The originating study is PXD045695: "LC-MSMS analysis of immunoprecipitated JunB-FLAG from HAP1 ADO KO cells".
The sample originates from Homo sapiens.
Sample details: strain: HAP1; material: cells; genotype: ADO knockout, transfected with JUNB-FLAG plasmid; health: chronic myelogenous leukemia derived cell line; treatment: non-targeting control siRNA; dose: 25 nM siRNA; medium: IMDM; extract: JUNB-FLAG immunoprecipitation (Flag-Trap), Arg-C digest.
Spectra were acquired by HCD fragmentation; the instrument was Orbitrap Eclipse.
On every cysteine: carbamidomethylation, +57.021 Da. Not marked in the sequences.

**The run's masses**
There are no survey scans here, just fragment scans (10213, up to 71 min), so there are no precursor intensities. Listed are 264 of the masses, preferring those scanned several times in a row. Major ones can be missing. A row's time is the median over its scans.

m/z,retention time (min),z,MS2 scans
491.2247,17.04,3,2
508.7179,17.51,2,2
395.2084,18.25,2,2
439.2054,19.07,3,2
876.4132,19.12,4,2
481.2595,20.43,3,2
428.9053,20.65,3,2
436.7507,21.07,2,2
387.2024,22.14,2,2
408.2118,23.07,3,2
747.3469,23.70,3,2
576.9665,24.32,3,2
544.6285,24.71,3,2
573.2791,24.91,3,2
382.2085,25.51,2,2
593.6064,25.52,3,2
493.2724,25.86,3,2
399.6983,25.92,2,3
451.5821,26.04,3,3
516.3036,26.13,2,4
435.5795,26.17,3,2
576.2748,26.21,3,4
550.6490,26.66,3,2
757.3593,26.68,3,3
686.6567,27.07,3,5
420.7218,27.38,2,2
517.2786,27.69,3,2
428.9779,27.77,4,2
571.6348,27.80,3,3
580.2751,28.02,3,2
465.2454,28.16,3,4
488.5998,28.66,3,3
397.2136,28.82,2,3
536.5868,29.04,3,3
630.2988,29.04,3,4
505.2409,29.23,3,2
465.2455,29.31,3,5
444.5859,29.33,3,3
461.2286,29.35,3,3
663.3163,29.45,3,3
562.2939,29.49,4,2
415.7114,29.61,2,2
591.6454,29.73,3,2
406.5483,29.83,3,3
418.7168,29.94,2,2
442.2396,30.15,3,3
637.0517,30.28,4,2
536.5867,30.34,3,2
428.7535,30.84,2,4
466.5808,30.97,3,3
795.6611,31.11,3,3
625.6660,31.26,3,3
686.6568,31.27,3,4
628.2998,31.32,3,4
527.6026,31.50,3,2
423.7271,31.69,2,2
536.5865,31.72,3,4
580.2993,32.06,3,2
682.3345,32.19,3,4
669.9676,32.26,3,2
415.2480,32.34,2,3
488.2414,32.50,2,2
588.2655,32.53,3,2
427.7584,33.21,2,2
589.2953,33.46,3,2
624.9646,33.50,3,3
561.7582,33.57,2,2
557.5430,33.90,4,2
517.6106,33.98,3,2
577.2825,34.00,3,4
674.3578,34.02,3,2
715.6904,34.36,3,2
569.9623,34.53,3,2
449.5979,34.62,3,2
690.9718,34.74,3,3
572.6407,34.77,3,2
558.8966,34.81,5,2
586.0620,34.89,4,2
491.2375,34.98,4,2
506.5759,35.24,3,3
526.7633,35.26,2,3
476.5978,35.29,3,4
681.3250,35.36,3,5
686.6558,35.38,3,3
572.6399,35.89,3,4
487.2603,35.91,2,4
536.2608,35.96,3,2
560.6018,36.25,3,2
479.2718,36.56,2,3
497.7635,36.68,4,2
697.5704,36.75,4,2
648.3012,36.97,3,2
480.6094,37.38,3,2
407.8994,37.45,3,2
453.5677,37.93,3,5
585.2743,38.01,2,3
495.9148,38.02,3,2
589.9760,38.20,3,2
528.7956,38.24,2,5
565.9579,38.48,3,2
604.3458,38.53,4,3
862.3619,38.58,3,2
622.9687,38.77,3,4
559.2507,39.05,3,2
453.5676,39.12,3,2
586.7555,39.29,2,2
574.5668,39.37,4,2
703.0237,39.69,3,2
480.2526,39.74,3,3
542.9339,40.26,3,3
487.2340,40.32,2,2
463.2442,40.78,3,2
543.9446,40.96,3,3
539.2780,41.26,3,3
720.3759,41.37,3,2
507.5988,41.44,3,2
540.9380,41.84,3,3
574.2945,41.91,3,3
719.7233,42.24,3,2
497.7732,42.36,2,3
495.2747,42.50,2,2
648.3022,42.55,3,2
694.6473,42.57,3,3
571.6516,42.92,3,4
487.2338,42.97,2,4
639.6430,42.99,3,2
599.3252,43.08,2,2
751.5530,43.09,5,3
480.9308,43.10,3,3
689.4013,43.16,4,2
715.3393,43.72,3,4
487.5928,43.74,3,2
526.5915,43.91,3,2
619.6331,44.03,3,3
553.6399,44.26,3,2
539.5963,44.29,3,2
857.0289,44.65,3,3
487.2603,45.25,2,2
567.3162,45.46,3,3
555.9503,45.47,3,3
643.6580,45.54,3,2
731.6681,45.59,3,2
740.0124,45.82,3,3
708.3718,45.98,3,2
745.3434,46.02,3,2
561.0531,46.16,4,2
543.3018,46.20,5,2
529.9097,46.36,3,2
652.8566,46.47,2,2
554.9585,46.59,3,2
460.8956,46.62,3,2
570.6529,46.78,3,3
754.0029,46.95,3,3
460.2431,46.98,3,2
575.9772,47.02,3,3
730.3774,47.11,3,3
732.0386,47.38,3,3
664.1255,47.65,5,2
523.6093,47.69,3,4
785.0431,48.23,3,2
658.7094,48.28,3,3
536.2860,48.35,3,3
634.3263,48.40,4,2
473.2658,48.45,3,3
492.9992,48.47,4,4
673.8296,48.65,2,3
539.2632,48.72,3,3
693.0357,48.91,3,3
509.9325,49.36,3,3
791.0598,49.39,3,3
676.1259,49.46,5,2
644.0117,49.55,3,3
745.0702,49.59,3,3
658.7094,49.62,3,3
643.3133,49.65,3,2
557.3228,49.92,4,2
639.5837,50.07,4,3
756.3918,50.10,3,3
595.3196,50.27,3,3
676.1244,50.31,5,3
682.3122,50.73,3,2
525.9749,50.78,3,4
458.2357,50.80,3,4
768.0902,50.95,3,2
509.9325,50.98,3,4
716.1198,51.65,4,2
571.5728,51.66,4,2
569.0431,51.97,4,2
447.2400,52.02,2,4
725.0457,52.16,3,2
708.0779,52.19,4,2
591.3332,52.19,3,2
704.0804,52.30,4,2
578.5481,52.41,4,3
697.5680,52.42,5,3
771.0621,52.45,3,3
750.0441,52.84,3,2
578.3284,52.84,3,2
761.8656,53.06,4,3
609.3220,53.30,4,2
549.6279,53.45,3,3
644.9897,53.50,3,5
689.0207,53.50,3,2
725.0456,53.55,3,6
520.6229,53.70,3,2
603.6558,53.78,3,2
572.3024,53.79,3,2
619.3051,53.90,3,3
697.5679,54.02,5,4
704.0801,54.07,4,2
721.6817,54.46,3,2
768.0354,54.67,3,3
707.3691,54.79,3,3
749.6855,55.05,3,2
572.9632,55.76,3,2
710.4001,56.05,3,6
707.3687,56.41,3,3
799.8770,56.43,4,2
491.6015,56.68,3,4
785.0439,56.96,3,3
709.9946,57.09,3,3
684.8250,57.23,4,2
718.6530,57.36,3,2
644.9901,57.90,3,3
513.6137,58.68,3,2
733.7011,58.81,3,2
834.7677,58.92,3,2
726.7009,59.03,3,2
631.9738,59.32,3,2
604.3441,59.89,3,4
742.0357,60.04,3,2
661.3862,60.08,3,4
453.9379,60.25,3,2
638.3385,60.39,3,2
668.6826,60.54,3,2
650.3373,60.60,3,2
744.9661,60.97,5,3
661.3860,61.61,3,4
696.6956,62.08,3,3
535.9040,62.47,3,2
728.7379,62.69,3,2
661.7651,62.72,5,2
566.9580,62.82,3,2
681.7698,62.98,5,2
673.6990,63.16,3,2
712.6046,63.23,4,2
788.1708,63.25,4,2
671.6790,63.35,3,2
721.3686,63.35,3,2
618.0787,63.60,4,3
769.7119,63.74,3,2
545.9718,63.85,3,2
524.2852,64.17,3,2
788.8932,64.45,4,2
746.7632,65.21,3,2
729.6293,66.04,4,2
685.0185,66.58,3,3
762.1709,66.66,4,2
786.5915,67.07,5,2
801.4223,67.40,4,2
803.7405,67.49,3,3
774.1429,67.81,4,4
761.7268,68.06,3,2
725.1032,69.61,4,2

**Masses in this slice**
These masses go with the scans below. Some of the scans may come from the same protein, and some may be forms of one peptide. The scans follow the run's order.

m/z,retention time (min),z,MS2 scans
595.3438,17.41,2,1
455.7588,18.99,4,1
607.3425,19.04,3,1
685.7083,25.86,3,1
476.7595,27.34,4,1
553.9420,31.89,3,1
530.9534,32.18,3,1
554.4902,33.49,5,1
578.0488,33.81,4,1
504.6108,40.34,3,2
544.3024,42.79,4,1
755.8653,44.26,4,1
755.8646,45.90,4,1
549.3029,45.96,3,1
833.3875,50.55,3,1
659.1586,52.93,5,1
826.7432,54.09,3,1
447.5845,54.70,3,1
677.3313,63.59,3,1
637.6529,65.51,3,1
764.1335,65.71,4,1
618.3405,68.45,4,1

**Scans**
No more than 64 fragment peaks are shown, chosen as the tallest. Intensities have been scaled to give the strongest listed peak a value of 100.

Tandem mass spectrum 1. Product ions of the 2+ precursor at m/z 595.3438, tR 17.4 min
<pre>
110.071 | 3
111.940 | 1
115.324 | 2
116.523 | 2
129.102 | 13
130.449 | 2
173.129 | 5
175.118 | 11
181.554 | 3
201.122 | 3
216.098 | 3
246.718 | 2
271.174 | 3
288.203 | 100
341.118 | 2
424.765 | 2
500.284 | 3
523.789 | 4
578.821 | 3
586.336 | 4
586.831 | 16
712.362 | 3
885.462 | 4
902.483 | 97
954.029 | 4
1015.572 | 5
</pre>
Annotated peaks: y1 +R = 175.118, y2 +L = 288.203, y4 +PD = 500.284, b7 = 902.483, b8 +L = 1015.572, y2-NH3 = 271.174, b7-NH3 = 885.462, parent-H2O^2 = 586.336, parent-NH3^2 = 586.831
Top candidate: KNKYRPDLR (90%)

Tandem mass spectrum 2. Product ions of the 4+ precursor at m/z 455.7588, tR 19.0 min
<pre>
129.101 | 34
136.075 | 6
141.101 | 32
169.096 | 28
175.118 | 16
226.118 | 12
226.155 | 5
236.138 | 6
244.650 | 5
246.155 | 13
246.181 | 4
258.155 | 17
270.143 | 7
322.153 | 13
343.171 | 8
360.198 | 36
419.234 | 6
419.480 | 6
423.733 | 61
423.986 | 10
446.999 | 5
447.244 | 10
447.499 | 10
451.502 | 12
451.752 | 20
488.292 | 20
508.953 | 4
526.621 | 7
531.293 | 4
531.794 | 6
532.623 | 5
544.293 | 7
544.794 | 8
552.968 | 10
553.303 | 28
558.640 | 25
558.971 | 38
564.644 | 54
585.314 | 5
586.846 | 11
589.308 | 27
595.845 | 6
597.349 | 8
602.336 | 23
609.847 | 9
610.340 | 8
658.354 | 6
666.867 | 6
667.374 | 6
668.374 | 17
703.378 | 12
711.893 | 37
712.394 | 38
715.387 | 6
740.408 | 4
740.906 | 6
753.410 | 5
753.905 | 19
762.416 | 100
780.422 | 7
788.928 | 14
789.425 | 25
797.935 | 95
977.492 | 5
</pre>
Annotated peaks: y1 +R = 175.118, y2 +A = 246.155, y3 +N = 360.198, y4 +K = 488.292, y4^2 = 244.650, y5 +N = 602.336, y10^2 = 586.846, y11^2 +Y = 668.374, y12^2 +S = 711.893, y13^2 +T = 762.416, y14^2 +A = 797.935, y15^3 +P = 564.644, y15^4 = 423.733, b2 +KP = 226.155, b10^2 = 553.303, b11^2 +I = 609.847, b12^2 +N = 666.867, y3-NH3 = 343.171, y4-NH3^2 = 236.138, y5-NH3 = 585.314, y12-NH3^2 = 703.378, y13-H2O^2 = 753.410, y13-NH3^2 = 753.905, y14-H2O^2 = 788.928, y14-NH3^2 = 789.425, b10-H2O^2 = 544.293, b10-NH3^2 = 544.794, b12-NH3^2 = 658.354, parent-NH3^4 = 451.502, int(PA-CO) = 141.101, int(PA) = 169.096, int(RT) = 258.155, int(PAT) = 270.143, Imm-Y = 136.075, y15^4 M+1 = 423.986, parent-NH3^4 M+1 = 451.752, b12^2 M+1 = 667.374, y12^2 M+1 = 712.394
Top candidate: KPATSYVRTTINKNAR (99%)

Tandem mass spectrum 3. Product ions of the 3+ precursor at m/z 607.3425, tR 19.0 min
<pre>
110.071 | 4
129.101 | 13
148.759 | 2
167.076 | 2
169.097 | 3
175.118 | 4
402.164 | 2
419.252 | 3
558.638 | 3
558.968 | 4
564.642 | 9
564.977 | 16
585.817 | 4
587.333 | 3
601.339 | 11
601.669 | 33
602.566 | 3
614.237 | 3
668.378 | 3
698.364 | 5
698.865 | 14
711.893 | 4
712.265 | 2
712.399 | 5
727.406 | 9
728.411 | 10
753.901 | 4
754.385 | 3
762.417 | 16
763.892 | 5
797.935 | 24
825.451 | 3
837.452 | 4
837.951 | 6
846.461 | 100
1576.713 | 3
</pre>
The same neutral mass as scan 2, at another charge and at about the same time. The peaks in common include that scan's y1, y11^2, y12^2, y13^2, y14^2 and y15^3.
Annotated peaks: y1 +R = 175.118, y11^2 = 668.378, y12^2 +S = 711.893, y13^2 +T = 762.417, y14^2 +A = 797.935, y15^2 +P = 846.461, y15^3 = 564.642, y13-NH3^2 = 753.901, y15-H2O^2 = 837.452, y15-NH3^2 = 837.951, parent-H2O^3 = 601.339, parent-NH3^3 = 601.669, int(PA) = 169.097, y15^3 M+1 = 564.977, y12^2 M+1 = 712.399
Top candidate: KPATSYVRTTINKNAR (90%)

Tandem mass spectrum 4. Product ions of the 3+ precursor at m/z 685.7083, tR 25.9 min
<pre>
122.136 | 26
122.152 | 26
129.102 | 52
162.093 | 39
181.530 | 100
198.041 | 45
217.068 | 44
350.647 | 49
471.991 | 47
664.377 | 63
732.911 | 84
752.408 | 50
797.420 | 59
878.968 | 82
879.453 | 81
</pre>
Annotated peaks: y12^2 = 664.377, y13^2 +H = 732.911, y14^2 +E = 797.420, y15^2 +Y = 878.968
Top candidate: LGKYEHSISVRPQQLSGR (60%)

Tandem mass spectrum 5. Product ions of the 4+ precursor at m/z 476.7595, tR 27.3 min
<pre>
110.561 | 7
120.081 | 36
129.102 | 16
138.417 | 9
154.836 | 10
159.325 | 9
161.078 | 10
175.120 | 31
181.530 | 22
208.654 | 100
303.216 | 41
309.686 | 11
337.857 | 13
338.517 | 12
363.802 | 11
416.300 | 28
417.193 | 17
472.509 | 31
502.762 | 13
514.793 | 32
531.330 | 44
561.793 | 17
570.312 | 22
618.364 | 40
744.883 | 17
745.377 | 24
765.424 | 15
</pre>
Annotated peaks: y1 +R = 175.120, y2 +K = 303.216, y3 +L = 416.300, y3^2 = 208.654, y4 +D = 531.330, y5 +S = 618.364, y5^2 = 309.686, y6 +F = 765.424, b3 +MER = 417.193, b8^3 = 337.857, b9^2 +Q = 570.312, b12^2 +FSD = 744.883, y8-NH3^2 = 502.762, b9-NH3^2 = 561.793, parent-NH3^4 = 472.509, Imm-F = 120.081
Top candidate: MERPKIQQQFSDLKR (99%)

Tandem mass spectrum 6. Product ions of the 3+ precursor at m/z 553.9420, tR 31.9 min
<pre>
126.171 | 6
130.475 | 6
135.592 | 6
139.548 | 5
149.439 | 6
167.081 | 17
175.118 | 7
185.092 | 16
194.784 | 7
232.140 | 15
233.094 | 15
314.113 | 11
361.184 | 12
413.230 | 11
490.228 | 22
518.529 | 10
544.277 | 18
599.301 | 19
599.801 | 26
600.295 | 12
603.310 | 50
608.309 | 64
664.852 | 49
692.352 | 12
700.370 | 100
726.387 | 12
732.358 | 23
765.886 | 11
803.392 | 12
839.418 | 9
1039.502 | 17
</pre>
Annotated peaks: y1 +R = 175.118, y2 +G = 232.140, y3 +E = 361.184, y4 +E = 490.228, y5 +L = 603.310, y6 +E = 732.358, y7 +A = 803.392, y9^2 +RQ = 544.277, y10^2 +Q = 608.309, y11^2 +L = 664.852, y12^2 +A = 700.370, y13^2 +M = 765.886, y10-H2O^2 = 599.301, y10-NH3^2 = 599.801, b3-H2O = 314.113, b7-H2O = 839.418, b9-H2O = 1039.502, a2 = 233.094, int(QRQ) = 413.230
Top candidate: EMALQRQAELEEGR (99%)

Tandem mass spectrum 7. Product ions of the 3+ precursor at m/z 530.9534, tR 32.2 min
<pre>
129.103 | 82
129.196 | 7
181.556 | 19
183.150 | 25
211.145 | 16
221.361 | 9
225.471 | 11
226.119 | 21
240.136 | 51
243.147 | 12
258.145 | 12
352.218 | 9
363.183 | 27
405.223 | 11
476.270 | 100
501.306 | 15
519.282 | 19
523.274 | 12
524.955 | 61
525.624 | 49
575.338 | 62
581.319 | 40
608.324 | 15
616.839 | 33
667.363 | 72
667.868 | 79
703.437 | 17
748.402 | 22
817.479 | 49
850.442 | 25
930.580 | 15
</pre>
Annotated peaks: y3 +MGR = 363.183, y4 +L = 476.270, y5 +V = 575.338, y6 +K = 703.437, y6^2 = 352.218, y7 +N = 817.479, y9^2 +AI = 501.306, y10^2 +C = 581.319, y11^2 +A = 616.839, y12^2 +T = 667.363, b2 +EK = 258.145, y11-NH3^2 = 608.324, b2-H2O = 240.136, parent-H2O^3 = 524.955, int(NK) = 243.147, y12^2 M+1 = 667.868
Top candidate: EKTACAINKVLMGR (99%)

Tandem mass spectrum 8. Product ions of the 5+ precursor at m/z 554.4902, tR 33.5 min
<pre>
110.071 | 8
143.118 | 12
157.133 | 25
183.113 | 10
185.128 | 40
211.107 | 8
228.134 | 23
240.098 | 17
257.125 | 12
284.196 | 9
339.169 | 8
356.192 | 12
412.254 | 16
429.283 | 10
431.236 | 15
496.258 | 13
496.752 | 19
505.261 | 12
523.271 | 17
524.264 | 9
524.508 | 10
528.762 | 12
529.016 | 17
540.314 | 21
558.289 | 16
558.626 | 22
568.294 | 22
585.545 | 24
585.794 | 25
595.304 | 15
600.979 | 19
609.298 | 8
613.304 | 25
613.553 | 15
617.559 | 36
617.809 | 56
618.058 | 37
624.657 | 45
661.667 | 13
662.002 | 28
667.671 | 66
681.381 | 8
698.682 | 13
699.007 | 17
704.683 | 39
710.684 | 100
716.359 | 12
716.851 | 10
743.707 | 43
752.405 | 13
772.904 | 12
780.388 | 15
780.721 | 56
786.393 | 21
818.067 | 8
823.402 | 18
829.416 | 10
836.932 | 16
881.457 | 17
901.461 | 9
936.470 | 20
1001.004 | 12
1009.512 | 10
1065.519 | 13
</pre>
Annotated peaks: y3 +QQR = 431.236, y4 +H = 568.294, y5 +L = 681.381, y7 +EA = 881.457, y8 +Q = 1009.512, y8^2 = 505.261, y11^2 +REH = 716.359, y12^2 +L = 772.904, y13^2 +Q = 836.932, y13^3 = 558.289, y14^3 +Q = 600.979, y15^3 +A = 624.657, y16^2 +E = 1001.004, y16^3 = 667.671, y17^2 +E = 1065.519, y17^3 = 710.684, y18^3 +V = 743.707, y19^3 +Q = 786.393, b2 +LA = 185.128, b3 +V = 284.196, b4 +Q = 412.254, b5 +Q = 540.314, y8-H2O^2 = 496.258, y8-NH3^2 = 496.752, a2 = 157.133, int(VQ) = 228.134, int(QQ) = 257.125, int(VQQ) = 356.192, Imm-H = 110.071, y13^3 M+1 = 558.626
Top candidate: LAVQQVEEAQQLREHQEALHQQR (99%)

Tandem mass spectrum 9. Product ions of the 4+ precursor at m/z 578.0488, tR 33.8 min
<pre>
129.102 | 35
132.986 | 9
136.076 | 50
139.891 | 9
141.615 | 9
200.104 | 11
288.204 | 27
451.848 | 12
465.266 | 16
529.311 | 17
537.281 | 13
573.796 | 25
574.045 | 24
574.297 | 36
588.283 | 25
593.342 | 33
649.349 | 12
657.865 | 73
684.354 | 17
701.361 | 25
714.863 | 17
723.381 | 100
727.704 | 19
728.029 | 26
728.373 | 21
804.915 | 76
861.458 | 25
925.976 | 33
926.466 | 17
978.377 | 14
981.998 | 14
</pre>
Annotated peaks: y2 +LR = 288.204, y7^2 = 465.266, y8^2 +K = 529.311, y9^2 +Q = 593.342, y10^2 +E = 657.865, y11^2 +M = 723.381, y12^2 +Y = 804.915, y13^2 +L = 861.458, y14^2 +E = 925.976, y17^3 +MAQ = 727.704, b5 = 588.283, b6 +L = 701.361, y10-NH3^2 = 649.349, y11-NH3^2 = 714.863, parent-NH3^4 = 573.796, int(AQ) = 200.104, Imm-Y = 136.076, parent-NH3^4 M+1 = 574.045, parent-NH3^4 M+2 = 574.297
Top candidate: KMAQELYMEQKNERLELR (99%)

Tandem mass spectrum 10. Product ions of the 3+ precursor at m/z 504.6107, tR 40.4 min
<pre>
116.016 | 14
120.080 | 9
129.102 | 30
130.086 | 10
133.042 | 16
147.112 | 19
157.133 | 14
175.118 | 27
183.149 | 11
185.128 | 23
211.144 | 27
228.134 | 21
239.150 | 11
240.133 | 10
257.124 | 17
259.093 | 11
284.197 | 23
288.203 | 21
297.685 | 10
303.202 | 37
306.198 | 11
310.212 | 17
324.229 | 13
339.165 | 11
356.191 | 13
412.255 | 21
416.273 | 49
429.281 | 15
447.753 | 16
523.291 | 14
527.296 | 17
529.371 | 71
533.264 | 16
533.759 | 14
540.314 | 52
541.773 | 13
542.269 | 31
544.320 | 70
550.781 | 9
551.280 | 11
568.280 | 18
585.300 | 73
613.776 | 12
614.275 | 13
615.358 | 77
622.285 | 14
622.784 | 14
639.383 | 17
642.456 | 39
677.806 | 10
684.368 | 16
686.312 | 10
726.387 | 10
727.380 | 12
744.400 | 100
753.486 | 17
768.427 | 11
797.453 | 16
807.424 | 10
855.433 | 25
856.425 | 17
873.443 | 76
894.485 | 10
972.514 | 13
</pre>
Relative to scan 8, this peptide measures about 1256.60 Da lighter. The peaks in common include that scan's b2, b3, b4 and b5.
Annotated peaks: y1 +R = 175.118, y2 +L = 288.203, y4 +QQ = 544.320, y5 +A = 615.358, y6 +E = 744.400, y7 +E = 873.443, y8 +V = 972.514, b2 +LA = 185.128, b3 +V = 284.197, b4 +Q = 412.255, b5 +Q = 540.314, b6 +V = 639.383, b7 +E = 768.427, y4-NH3 = 527.296, y6-H2O = 726.387, y6-NH3 = 727.380, y7-H2O = 855.433, y7-NH3 = 856.425, b5-NH3 = 523.291, a2 = 157.133, int(VQ) = 228.134, int(QQ) = 257.124, int(EE) = 259.093, int(VQQ) = 356.191
Top candidate: LAVQQVEEAQQLR (99%)

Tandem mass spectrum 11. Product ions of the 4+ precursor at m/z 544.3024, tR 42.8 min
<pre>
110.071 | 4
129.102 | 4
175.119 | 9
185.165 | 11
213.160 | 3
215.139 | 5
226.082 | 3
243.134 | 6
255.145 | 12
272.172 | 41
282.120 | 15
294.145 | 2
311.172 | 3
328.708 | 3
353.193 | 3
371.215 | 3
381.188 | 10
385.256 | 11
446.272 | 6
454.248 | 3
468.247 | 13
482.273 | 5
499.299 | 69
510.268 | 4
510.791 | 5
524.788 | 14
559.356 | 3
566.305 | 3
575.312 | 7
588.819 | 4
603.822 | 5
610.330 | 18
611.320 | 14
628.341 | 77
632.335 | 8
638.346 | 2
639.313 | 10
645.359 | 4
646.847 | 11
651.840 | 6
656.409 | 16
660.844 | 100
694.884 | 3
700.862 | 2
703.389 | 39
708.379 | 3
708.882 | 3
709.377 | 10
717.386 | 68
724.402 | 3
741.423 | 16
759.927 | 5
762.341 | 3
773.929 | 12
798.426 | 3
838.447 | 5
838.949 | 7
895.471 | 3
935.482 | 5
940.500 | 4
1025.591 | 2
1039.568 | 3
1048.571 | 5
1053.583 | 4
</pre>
Annotated peaks: y1 +R = 175.119, y2 +P = 272.172, y3 +I = 385.256, y4 +N = 499.299, y5 +E = 628.341, y6 +L = 741.423, y6^2 = 371.215, y14^2 = 724.402, b3 +SGH = 282.120, b4 +V = 381.188, b5^2 +K = 255.145, b7^3 +AF = 243.134, b8 +A = 798.426, b9 +H = 935.482, b9^2 = 468.247, b10 +I = 1048.571, b10^2 = 524.788, b11^2 +T = 575.312, b12^2 +G = 603.822, b13^2 +G = 632.335, b14^2 +G = 660.844, b15^2 +L = 717.386, b16^2 +L = 773.929, b17^2 +E = 838.447, b18^2 +N = 895.471, y4-NH3 = 482.273, y5-H2O = 610.330, y5-NH3 = 611.320, b7-H2O = 709.377, b11-H2O^2 = 566.305, b14-H2O^2 = 651.840, b15-H2O^2 = 708.379, a4 = 353.193, int(IT) = 215.139, Imm-H = 110.071, b15-H2O^2 M+1 = 708.882, b17^2 M+1 = 838.949
Top candidate: SGHVKAFAHITGGGLLENIPR (98%)

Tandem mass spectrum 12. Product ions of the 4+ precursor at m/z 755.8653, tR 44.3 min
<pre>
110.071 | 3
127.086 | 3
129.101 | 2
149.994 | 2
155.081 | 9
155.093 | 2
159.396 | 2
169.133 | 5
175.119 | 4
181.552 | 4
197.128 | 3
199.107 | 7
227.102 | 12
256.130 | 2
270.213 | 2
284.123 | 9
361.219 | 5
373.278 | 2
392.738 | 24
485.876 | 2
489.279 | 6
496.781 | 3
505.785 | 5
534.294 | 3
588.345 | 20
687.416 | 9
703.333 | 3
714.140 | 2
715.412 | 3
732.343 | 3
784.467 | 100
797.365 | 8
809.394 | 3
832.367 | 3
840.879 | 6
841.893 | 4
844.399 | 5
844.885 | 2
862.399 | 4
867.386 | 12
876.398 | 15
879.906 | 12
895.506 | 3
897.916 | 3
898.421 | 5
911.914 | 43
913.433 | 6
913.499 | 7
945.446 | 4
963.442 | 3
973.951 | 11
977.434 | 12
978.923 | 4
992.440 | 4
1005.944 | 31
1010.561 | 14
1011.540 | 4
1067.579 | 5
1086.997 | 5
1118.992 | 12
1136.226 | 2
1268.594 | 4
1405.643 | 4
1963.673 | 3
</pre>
Annotated peaks: y1 +R = 175.119, y3 +SV = 361.219, y4 +Q = 489.279, y5 +V = 588.345, y6 +V = 687.416, y7 +P = 784.467, y7^2 = 392.738, y8 +E = 913.499, y9 +P = 1010.561, y9^2 = 505.785, y10 +G = 1067.579, y10^2 = 534.294, b2 +GP = 155.081, b12 = 1268.594, b13 +H = 1405.643, b13^2 = 703.333, b15^2 +GM = 797.365, b16^2 +S = 840.879, b17^2 +A = 876.398, b18^2 +A = 911.914, b19^2 +M = 977.434, b20^2 +G = 1005.944, b22^2 +PE = 1118.992, y8-H2O = 895.506, y9-H2O^2 = 496.781, b16-NH3^2 = 832.367, b17-H2O^2 = 867.386, a2 = 127.086, int(PV-CO) = 169.133, int(PV) = 197.128, int(PE-CO) = 199.107, int(PE) = 227.102, int(GPE) = 284.123, Imm-H = 110.071
Top candidate: GPVPRM[+15.9949]DGLEEAHGMSAAMGPEPVVQSVR (98%)

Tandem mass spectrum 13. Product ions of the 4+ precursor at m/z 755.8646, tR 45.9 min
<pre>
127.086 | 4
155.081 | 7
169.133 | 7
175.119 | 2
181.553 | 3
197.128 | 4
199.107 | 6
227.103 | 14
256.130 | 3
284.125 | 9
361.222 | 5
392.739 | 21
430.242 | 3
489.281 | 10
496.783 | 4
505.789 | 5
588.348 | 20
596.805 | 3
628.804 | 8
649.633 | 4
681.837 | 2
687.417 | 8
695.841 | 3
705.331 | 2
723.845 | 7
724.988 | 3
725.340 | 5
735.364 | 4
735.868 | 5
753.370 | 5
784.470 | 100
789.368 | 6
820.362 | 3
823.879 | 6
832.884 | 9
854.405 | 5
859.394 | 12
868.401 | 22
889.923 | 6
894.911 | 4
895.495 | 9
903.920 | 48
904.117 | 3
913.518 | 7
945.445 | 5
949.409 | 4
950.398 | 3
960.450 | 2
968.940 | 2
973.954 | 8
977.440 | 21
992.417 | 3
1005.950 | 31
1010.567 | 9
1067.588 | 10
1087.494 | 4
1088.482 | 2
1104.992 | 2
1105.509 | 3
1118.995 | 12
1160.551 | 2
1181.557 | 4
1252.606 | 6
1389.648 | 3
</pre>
Same precursor as scan 12, but 2 min later. A modification may sit on another residue here, which would move the fragments between the two sites. The peaks in common include scan 12's y5, y6, y7, y7^2, y8, y9, y9^2 and y10.
Annotated peaks: y1 +R = 175.119, y3 +SV = 361.222, y4 +Q = 489.281, y5 +V = 588.348, y6 +V = 687.417, y7 +P = 784.470, y7^2 = 392.739, y8 +E = 913.518, y9 +P = 1010.567, y9^2 = 505.789, y10 +G = 1067.588, b2 +GP = 155.081, b7 = 753.370, b11 = 1181.557, b12 +A = 1252.606, b13 +H = 1389.648, b14^2 +G = 723.845, b15^2 +M = 789.368, b16^2 +S = 832.884, b17^2 +A = 868.401, b18^2 +A = 903.920, b19^2 +M[+15.9949] = 977.440, b20^2 +G = 1005.950, b22^2 +PE = 1118.995, y8-H2O = 895.495, y9-H2O^2 = 496.783, b7-H2O = 735.364, b16-H2O^2 = 823.879, b17-H2O^2 = 859.394, b18-H2O^2 = 894.911, a2 = 127.086, int(PV-CO) = 169.133, int(PV) = 197.128, int(PE-CO) = 199.107, int(PE) = 227.103, int(GPE) = 284.125
Top candidate: GPVPRMDGLEEAHGMSAAM[+15.9949]GPEPVVQSVR (99%)

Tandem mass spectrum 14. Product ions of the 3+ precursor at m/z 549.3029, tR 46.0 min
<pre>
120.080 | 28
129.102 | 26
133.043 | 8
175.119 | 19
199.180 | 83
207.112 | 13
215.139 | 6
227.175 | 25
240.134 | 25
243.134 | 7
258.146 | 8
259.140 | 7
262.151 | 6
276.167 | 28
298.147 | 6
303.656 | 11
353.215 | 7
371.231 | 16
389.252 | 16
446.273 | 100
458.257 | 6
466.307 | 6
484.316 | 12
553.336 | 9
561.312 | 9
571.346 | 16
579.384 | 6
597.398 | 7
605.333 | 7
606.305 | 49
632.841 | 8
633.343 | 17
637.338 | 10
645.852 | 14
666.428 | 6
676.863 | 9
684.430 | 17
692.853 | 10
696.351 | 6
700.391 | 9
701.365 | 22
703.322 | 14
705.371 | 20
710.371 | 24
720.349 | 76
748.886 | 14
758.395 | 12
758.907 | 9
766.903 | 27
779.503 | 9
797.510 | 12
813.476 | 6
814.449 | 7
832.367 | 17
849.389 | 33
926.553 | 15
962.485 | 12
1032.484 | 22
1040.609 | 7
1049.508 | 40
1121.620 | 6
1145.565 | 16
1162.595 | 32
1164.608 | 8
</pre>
Annotated peaks: y1 +R = 175.119, y2 +T = 276.167, y3 +L = 389.252, y4 +G = 446.273, y5 +C = 606.305, y5^2 = 303.656, y6 +N = 720.349, y7 +E = 849.389, y8 +L = 962.485, y9 +S = 1049.508, y10 +L = 1162.595, y11^2 +K = 645.852, y12^2 +E = 710.371, y13^2 +L = 766.903, b2 +LL = 227.175, b4 +EK = 484.316, b5 +L = 597.398, b6 +S = 684.430, b7 +L = 797.510, b8 +E = 926.553, b9 +N = 1040.609, y2-NH3 = 259.140, y6-NH3 = 703.322, y7-NH3 = 832.367, y9-NH3 = 1032.484, y10-NH3 = 1145.565, y11-NH3^2 = 637.338, y12-H2O^2 = 701.365, y13-NH3^2 = 758.395, b4-H2O = 466.307, b5-H2O = 579.384, b6-H2O = 666.428, b7-H2O = 779.503, b12-H2O^2 = 676.863, a2 = 199.180, int(LT) = 215.139, int(EK-H2O) = 240.134, int(LE) = 243.134, int(EK) = 258.146, int(LEK) = 371.231, Imm-C(cam) = 133.043
Top candidate: LLEKLSLENCGLTR (99%)

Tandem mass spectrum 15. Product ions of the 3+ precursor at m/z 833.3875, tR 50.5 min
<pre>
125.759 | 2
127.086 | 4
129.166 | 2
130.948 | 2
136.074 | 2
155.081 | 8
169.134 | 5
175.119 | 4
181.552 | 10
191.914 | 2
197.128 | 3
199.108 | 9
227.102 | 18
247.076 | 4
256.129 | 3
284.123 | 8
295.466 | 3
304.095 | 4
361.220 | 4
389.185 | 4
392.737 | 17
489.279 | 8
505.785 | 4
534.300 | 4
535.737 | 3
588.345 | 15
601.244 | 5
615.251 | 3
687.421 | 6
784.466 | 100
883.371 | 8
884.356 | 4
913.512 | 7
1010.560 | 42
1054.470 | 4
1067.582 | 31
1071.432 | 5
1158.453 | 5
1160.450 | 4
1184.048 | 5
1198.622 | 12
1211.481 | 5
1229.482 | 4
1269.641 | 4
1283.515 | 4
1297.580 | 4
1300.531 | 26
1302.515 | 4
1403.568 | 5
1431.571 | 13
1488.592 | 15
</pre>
Relative to scan 13, the neutral mass is about 522.29 Da lighter. The peaks in common include scan 13's y5, y6, y7, y7^2, y8, y9, y9^2 and y10.
Annotated peaks: y1 +R = 175.119, y3 +SV = 361.220, y4 +Q = 489.279, y5 +V = 588.345, y6 +V = 687.421, y7 +P = 784.466, y7^2 = 392.737, y8 +E = 913.512, y9 +P = 1010.560, y9^2 = 505.785, y10 +G = 1067.582, y10^2 = 534.300, y11 +M = 1198.622, y23^2 = 1184.048, b2 +MD = 247.076, b3 +G = 304.095, b8 = 883.371, b10 +GM = 1071.432, b11 +S = 1158.453, b12 +A = 1229.482, b12^2 = 615.251, b13 +A = 1300.531, b14 +M = 1431.571, b15 +G = 1488.592, b12-H2O = 1211.481, a14 = 1403.568, int(GP-CO) = 127.086, int(GP) = 155.081, int(PV-CO) = 169.134, int(PV) = 197.128, int(PE-CO) = 199.108, int(PE) = 227.102, int(GPE) = 284.123
Top candidate: MDGLEEAHGMSAAMGPEPVVQSVR (99%)

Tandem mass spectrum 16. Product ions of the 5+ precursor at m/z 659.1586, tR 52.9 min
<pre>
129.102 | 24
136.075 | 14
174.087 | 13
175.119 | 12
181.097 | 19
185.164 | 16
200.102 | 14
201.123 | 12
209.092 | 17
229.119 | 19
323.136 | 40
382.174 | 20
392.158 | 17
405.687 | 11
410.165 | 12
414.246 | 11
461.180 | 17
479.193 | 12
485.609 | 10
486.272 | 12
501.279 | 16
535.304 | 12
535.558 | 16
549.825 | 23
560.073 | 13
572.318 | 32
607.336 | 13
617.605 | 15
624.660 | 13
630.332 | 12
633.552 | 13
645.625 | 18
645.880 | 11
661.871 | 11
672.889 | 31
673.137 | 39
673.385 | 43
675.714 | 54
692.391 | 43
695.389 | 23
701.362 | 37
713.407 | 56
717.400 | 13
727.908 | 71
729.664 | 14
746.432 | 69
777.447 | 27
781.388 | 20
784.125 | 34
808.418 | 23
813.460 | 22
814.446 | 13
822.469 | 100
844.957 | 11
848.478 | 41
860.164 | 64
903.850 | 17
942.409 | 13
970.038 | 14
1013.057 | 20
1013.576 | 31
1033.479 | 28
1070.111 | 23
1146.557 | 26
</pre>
Annotated peaks: y1 +R = 175.119, y10^2 = 549.825, y11^2 +D = 607.336, y13^2 +GL = 692.391, y14^2 +A = 727.908, y14^3 = 485.609, y15^2 +V = 777.447, y17^2 +AA = 848.478, y20^2 +SNK = 1013.057, y20^3 = 675.714, y21^3 +I = 713.407, y22^3 +V = 746.432, y23^3 +I = 784.125, y24^3 +D = 822.469, y25^3 +I = 860.164, b9 = 942.409, b2-H2O = 209.092, b3-H2O = 323.136, b4-H2O = 410.165, int(AQ) = 200.102, int(IS) = 201.123, int(ID) = 229.119
Top candidate: EPNSSAQIDIVISNKAAVAGLDKAERAGIPTR (90%)

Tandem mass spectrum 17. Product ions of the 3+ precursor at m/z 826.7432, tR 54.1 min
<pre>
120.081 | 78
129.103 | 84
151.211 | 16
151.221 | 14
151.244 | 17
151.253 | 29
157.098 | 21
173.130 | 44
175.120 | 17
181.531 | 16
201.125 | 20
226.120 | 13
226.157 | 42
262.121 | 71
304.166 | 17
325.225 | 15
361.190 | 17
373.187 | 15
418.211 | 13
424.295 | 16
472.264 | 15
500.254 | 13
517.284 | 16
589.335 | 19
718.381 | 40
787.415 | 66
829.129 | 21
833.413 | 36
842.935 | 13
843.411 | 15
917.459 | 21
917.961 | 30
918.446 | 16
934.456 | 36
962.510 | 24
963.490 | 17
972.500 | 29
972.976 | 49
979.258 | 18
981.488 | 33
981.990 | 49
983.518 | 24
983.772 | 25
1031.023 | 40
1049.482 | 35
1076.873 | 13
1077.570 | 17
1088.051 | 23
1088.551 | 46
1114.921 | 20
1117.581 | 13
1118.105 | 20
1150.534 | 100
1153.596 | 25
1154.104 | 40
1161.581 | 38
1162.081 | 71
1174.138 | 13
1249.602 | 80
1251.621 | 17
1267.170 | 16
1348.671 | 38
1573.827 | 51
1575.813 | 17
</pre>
Annotated peaks: y1 +R = 175.120, y5 = 589.335, y6 +E = 718.381, y7 +D = 833.413, y8 +T = 934.456, y9 +D = 1049.482, y10 +T = 1150.534, y11 +V = 1249.602, y12 +V = 1348.671, y14 +PK = 1573.827, y14^2 = 787.415, y16^2 +ME = 917.459, y17^2 +Q = 981.488, y18^2 +V = 1031.023, y19^2 +N = 1088.051, y20^2 +F = 1161.581, b2 +GV = 157.098, b3 +F = 304.166, b4 +N = 418.211, b5 +V = 517.284, y15-H2O^2 = 842.935, y17-NH3^2 = 972.976, b5-NH3 = 500.254, a2 = 129.103, int(VT-CO) = 173.130, int(VT) = 201.125, int(PK) = 226.157, int(FN) = 262.121, int(PKV) = 325.225, int(VFN) = 361.190, int(PKVV) = 424.295, Imm-F = 120.081, y16^2 M+1 = 917.961, y17^2 M+1 = 981.990, y19^2 M+1 = 1088.551, y20^2 M+1 = 1162.081
Top candidate: GVFNVQMEPKVVTDTDETELAR (99%)

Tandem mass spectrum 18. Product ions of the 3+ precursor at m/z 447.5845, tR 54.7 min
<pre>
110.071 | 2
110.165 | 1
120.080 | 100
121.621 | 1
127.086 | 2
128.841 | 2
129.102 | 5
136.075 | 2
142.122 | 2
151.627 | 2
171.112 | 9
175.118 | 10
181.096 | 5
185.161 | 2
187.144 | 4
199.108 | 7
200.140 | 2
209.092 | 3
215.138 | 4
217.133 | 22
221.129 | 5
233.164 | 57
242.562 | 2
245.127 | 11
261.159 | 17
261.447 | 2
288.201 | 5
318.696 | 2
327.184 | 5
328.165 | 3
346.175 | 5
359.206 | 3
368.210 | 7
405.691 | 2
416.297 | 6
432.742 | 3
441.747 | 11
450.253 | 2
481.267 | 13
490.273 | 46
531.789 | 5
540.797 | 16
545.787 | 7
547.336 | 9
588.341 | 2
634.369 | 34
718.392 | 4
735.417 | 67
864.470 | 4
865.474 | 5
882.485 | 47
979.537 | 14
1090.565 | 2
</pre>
Annotated peaks: y1 +R = 175.118, y2 +L = 288.201, y3 +K = 416.297, y4 +M = 547.336, y5 +S = 634.369, y6 +T = 735.417, y6^2 = 368.210, y7 +F = 882.485, y7^2 = 441.747, y8 +P = 979.537, y8^2 = 490.273, y8^3 = 327.184, y9^2 +T = 540.797, b2 +FL = 261.159, y3-NH3^2 = 200.140, y6-NH3 = 718.392, y6-H2O^2 = 359.206, y7-H2O = 864.470, y7-H2O^2 = 432.742, y8-H2O^2 = 481.267, y9-H2O^2 = 531.789, a2 = 233.164, int(TP-CO) = 171.112, int(TP-H2O) = 181.096, int(LT-CO) = 187.144, int(TP) = 199.108, int(LT) = 215.138, int(PF-CO) = 217.133, int(PF) = 245.127, int(TPF-H2O) = 328.165, int(TPF) = 346.175, Imm-F = 120.080
Top candidate: FLTPFTSMKLR (99%)

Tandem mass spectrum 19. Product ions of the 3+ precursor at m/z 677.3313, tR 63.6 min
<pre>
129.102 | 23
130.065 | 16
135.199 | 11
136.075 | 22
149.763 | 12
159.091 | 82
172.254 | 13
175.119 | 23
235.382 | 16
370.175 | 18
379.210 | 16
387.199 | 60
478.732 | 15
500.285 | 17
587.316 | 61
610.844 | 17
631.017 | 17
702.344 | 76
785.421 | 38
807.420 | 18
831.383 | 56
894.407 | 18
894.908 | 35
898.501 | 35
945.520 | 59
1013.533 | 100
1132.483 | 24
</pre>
Annotated peaks: y1 +R = 175.119, y3 +PD = 387.199, y4 +L = 500.285, y5 +S = 587.316, y6 +D = 702.344, y7 +E = 831.383, y9 +DW = 1132.483, b7 = 785.421, b8 +L = 898.501, b9 +D = 1013.533, y3-NH3 = 370.175, Imm-W = 159.091
Top candidate: GELRDTILDWEDSLPDR (99%)

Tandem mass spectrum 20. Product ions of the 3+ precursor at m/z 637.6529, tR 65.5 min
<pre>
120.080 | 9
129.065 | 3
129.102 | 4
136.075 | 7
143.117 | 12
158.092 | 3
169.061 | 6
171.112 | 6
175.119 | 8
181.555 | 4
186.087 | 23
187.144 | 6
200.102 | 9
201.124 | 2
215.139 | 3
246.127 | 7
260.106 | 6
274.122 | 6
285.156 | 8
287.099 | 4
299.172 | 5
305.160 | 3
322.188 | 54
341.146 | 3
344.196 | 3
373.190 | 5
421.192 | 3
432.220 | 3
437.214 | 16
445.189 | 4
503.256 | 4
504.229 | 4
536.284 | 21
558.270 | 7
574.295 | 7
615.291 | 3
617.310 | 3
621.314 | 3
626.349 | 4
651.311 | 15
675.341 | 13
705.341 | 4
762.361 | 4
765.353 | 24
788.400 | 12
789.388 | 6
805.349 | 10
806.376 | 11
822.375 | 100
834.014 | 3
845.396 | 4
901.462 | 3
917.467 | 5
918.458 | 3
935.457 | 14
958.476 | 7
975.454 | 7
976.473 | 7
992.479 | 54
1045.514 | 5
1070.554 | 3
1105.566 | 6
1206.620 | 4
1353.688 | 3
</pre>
Annotated peaks: y1 +R = 175.119, y2 +F = 322.188, y3 +D = 437.214, y4 +V = 536.284, y5 +D = 651.311, y6 +N = 765.353, y7 +G = 822.375, y8 +I = 935.457, y9 +G = 992.479, y10 +I = 1105.566, y11 +T = 1206.620, y12 +F = 1353.688, b2 +GQ = 186.087, b3 +V = 285.156, b4 +C = 445.189, b5 +I = 558.270, b6 +F = 705.341, y2-NH3 = 305.160, y7-NH3 = 805.349, y9-NH3 = 975.454, y16-H2O^2 = 918.458, b2-NH3 = 169.061, b8-H2O = 901.462, b9-H2O = 958.476, a2 = 158.092, int(IG-CO) = 143.117, int(IG) = 171.112, int(TI-CO) = 187.144, int(TI) = 215.139, int(CI-CO) = 246.127, int(VC) = 260.106, int(CI) = 274.122, int(GND) = 287.099, int(VCI) = 373.190, int(CIF) = 421.192, Imm-F = 120.080
Top candidate: GQVCIFTIGIGNDVDFR (99%)

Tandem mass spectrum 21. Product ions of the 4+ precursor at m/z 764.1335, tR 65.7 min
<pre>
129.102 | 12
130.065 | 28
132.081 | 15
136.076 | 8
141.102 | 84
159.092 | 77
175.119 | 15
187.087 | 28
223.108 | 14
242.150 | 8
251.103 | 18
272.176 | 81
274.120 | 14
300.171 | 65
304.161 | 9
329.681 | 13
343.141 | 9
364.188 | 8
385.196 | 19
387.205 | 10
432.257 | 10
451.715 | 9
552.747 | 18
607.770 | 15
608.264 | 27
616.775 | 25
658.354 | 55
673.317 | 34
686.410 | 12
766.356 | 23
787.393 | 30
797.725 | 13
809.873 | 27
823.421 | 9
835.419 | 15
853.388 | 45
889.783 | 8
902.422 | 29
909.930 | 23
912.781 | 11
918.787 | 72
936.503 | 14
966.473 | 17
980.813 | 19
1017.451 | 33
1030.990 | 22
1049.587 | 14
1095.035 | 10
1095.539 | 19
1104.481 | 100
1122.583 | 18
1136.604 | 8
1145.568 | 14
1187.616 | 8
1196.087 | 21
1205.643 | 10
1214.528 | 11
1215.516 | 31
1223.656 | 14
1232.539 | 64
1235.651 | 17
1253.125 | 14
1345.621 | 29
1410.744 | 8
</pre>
Annotated peaks: y1 +R = 175.119, y2 +E = 304.161, y3 +K = 432.257, y5 +PE = 658.354, y5^2 = 329.681, y6 +E = 787.393, y7 +D = 902.422, y7^2 = 451.715, y8 +D = 1017.451, y9 +S = 1104.481, y9^2 = 552.747, y10 +Q = 1232.539, y10^2 = 616.775, y11 +L = 1345.621, y11^2 = 673.317, y12^2 +W = 766.356, y13^2 +S = 809.873, y14^2 +S = 853.388, y15^2 +L = 909.930, y16^2 +L = 966.473, y17^2 +E = 1030.990, y18^2 +K = 1095.035, y19^2 +T = 1145.568, y20^2 +T = 1196.087, y20^3 = 797.725, y21^3 +L = 835.419, y22^3 +Y = 889.783, y23^3 +S = 918.787, y24^3 +W = 980.813, b2 +LW = 300.171, b3 +S = 387.205, b9 = 1122.583, y6-H2O^2 = 385.196, y10-H2O = 1214.528, y10-NH3 = 1215.516, y10-H2O^2 = 607.770, y10-NH3^2 = 608.264, a2 = 272.176, int(SY-CO) = 223.108, int(LQ) = 242.150, int(SY) = 251.103, int(WS) = 274.120, int(SYL) = 364.188, Imm-Y = 136.076, Imm-W = 159.092, y18^2 M+1 = 1095.539
Top candidate: LWSYLTTKELLSSWLQSDDEPEKER (99%)

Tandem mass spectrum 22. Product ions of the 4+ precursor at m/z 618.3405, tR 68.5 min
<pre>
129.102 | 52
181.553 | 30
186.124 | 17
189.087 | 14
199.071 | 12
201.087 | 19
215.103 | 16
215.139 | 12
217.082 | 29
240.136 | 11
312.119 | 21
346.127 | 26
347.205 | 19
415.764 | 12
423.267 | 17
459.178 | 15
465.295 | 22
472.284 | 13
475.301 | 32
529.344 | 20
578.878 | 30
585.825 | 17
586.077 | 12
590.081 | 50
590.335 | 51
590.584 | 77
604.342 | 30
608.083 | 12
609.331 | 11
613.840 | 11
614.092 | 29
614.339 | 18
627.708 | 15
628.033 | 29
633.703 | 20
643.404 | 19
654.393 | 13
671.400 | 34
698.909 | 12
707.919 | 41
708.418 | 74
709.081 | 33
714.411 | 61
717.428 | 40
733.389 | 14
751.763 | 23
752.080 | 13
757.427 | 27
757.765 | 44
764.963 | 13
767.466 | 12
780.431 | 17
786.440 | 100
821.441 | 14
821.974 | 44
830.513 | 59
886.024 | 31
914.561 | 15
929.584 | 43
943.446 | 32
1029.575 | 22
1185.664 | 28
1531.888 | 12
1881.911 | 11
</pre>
Annotated peaks: y3 +ATR = 347.205, y4 +K = 475.301, y5 +E = 604.342, y6 +L = 717.428, y7 +L = 830.513, y7^2 = 415.764, y8 +V = 929.584, y8^2 = 465.295, y9^2 +K = 529.344, y10^2 +V = 578.878, y11^2 +E = 643.404, y12^2 +E = 707.919, y12^3 = 472.284, y14^2 +DL = 821.974, y15^2 +K = 886.024, y16^3 +Q = 633.703, y17^3 +L = 671.400, y18^3 +E = 714.411, y19^3 +E = 757.427, y20^3 +S = 786.440, y20^4 = 590.081, b2 +[+42.0106]-AS = 201.087, b4 +EE = 459.178, b8 = 943.446, y12-H2O^2 = 698.909, b3-H2O = 312.119, parent-H2O^4 = 613.840, parent-NH3^4 = 614.092, int(SE-CO) = 189.087, int(SE-H2O) = 199.071, int(SE) = 217.082, int(SEE) = 346.127, y20^4 M+1 = 590.335, y20^4 M+2 = 590.584, parent-NH3^4 M+1 = 614.339, y19^3 M+1 = 757.765
Top candidate: [+42.0106]-ASEELQKDLEEVKVLLEKATR (99%)

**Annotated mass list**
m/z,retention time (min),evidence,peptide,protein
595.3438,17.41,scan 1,KNKYRPDLR,RPL28
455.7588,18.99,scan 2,KPATSYVRTTINKNAR,RPL28
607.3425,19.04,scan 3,KPATSYVRTTINKNAR,RPL28
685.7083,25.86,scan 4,LGKYEHSISVRPQQLSGR (uncertain),"ITIH5, if the peptide is right"
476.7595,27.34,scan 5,MERPKIQQQFSDLKR,PRPF6
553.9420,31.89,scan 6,EMALQRQAELEEGR,GOLIM4
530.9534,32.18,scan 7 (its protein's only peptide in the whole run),EKTACAINKVLMGR,FAM98A (or a close relative) (rests on one peptide)
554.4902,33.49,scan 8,LAVQQVEEAQQLREHQEALHQQR,GOLIM4
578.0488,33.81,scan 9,KMAQELYMEQKNERLELR,EIF3B
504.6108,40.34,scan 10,LAVQQVEEAQQLR,GOLIM4
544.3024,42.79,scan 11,SGHVKAFAHITGGGLLENIPR,GART
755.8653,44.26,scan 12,GPVPRM[+15.9949]DGLEEAHGMSAAMGPEPVVQSVR,ITIH5
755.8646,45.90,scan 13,GPVPRMDGLEEAHGMSAAM[+15.9949]GPEPVVQSVR,ITIH5
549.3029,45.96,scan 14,LLEKLSLENCGLTR,ITIH5
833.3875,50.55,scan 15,MDGLEEAHGMSAAMGPEPVVQSVR,ITIH5
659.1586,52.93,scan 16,EPNSSAQIDIVISNKAAVAGLDKAERAGIPTR,GART
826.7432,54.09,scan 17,GVFNVQMEPKVVTDTDETELAR,EIF2S1
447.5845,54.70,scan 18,FLTPFTSMKLR,ITIH5
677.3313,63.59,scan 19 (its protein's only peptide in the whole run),GELRDTILDWEDSLPDR,SIRT6 (rests on one peptide)
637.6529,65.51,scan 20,GQVCIFTIGIGNDVDFR,ITIH5
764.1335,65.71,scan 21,LWSYLTTKELLSSWLQSDDEPEKER,ITIH5
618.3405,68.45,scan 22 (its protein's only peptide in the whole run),[+42.0106]-ASEELQKDLEEVKVLLEKATR,CACYBP (rests on one peptide)

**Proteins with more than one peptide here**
- Scans 1, 2 and 3: 2 peptides of Large ribosomal subunit protein eL28 (RPL28, P46779). These scans cover residues 72-87 and 99-107 of its 137 residues.
- Scans 6, 8 and 10: 3 peptides of Golgi integral membrane protein 4 (GOLIM4, O00461). These scans cover residues 416-438 and 457-470 of its 696 residues.
- Scans 11 and 16: 2 peptides of Trifunctional purine biosynthetic protein adenosine-3 (GART, P22102). These scans cover residues 672-692 and 830-861 of its 1010 residues.
- Scans 12, 13, 14, 15, 18, 20 and 21: 6 peptides of Inter-alpha-trypsin inhibitor heavy chain H5 (ITIH5, Q86UX2). These scans cover residues 429-459, 576-600 and 614-653 of its 942 residues. Scan 4 may belong here too.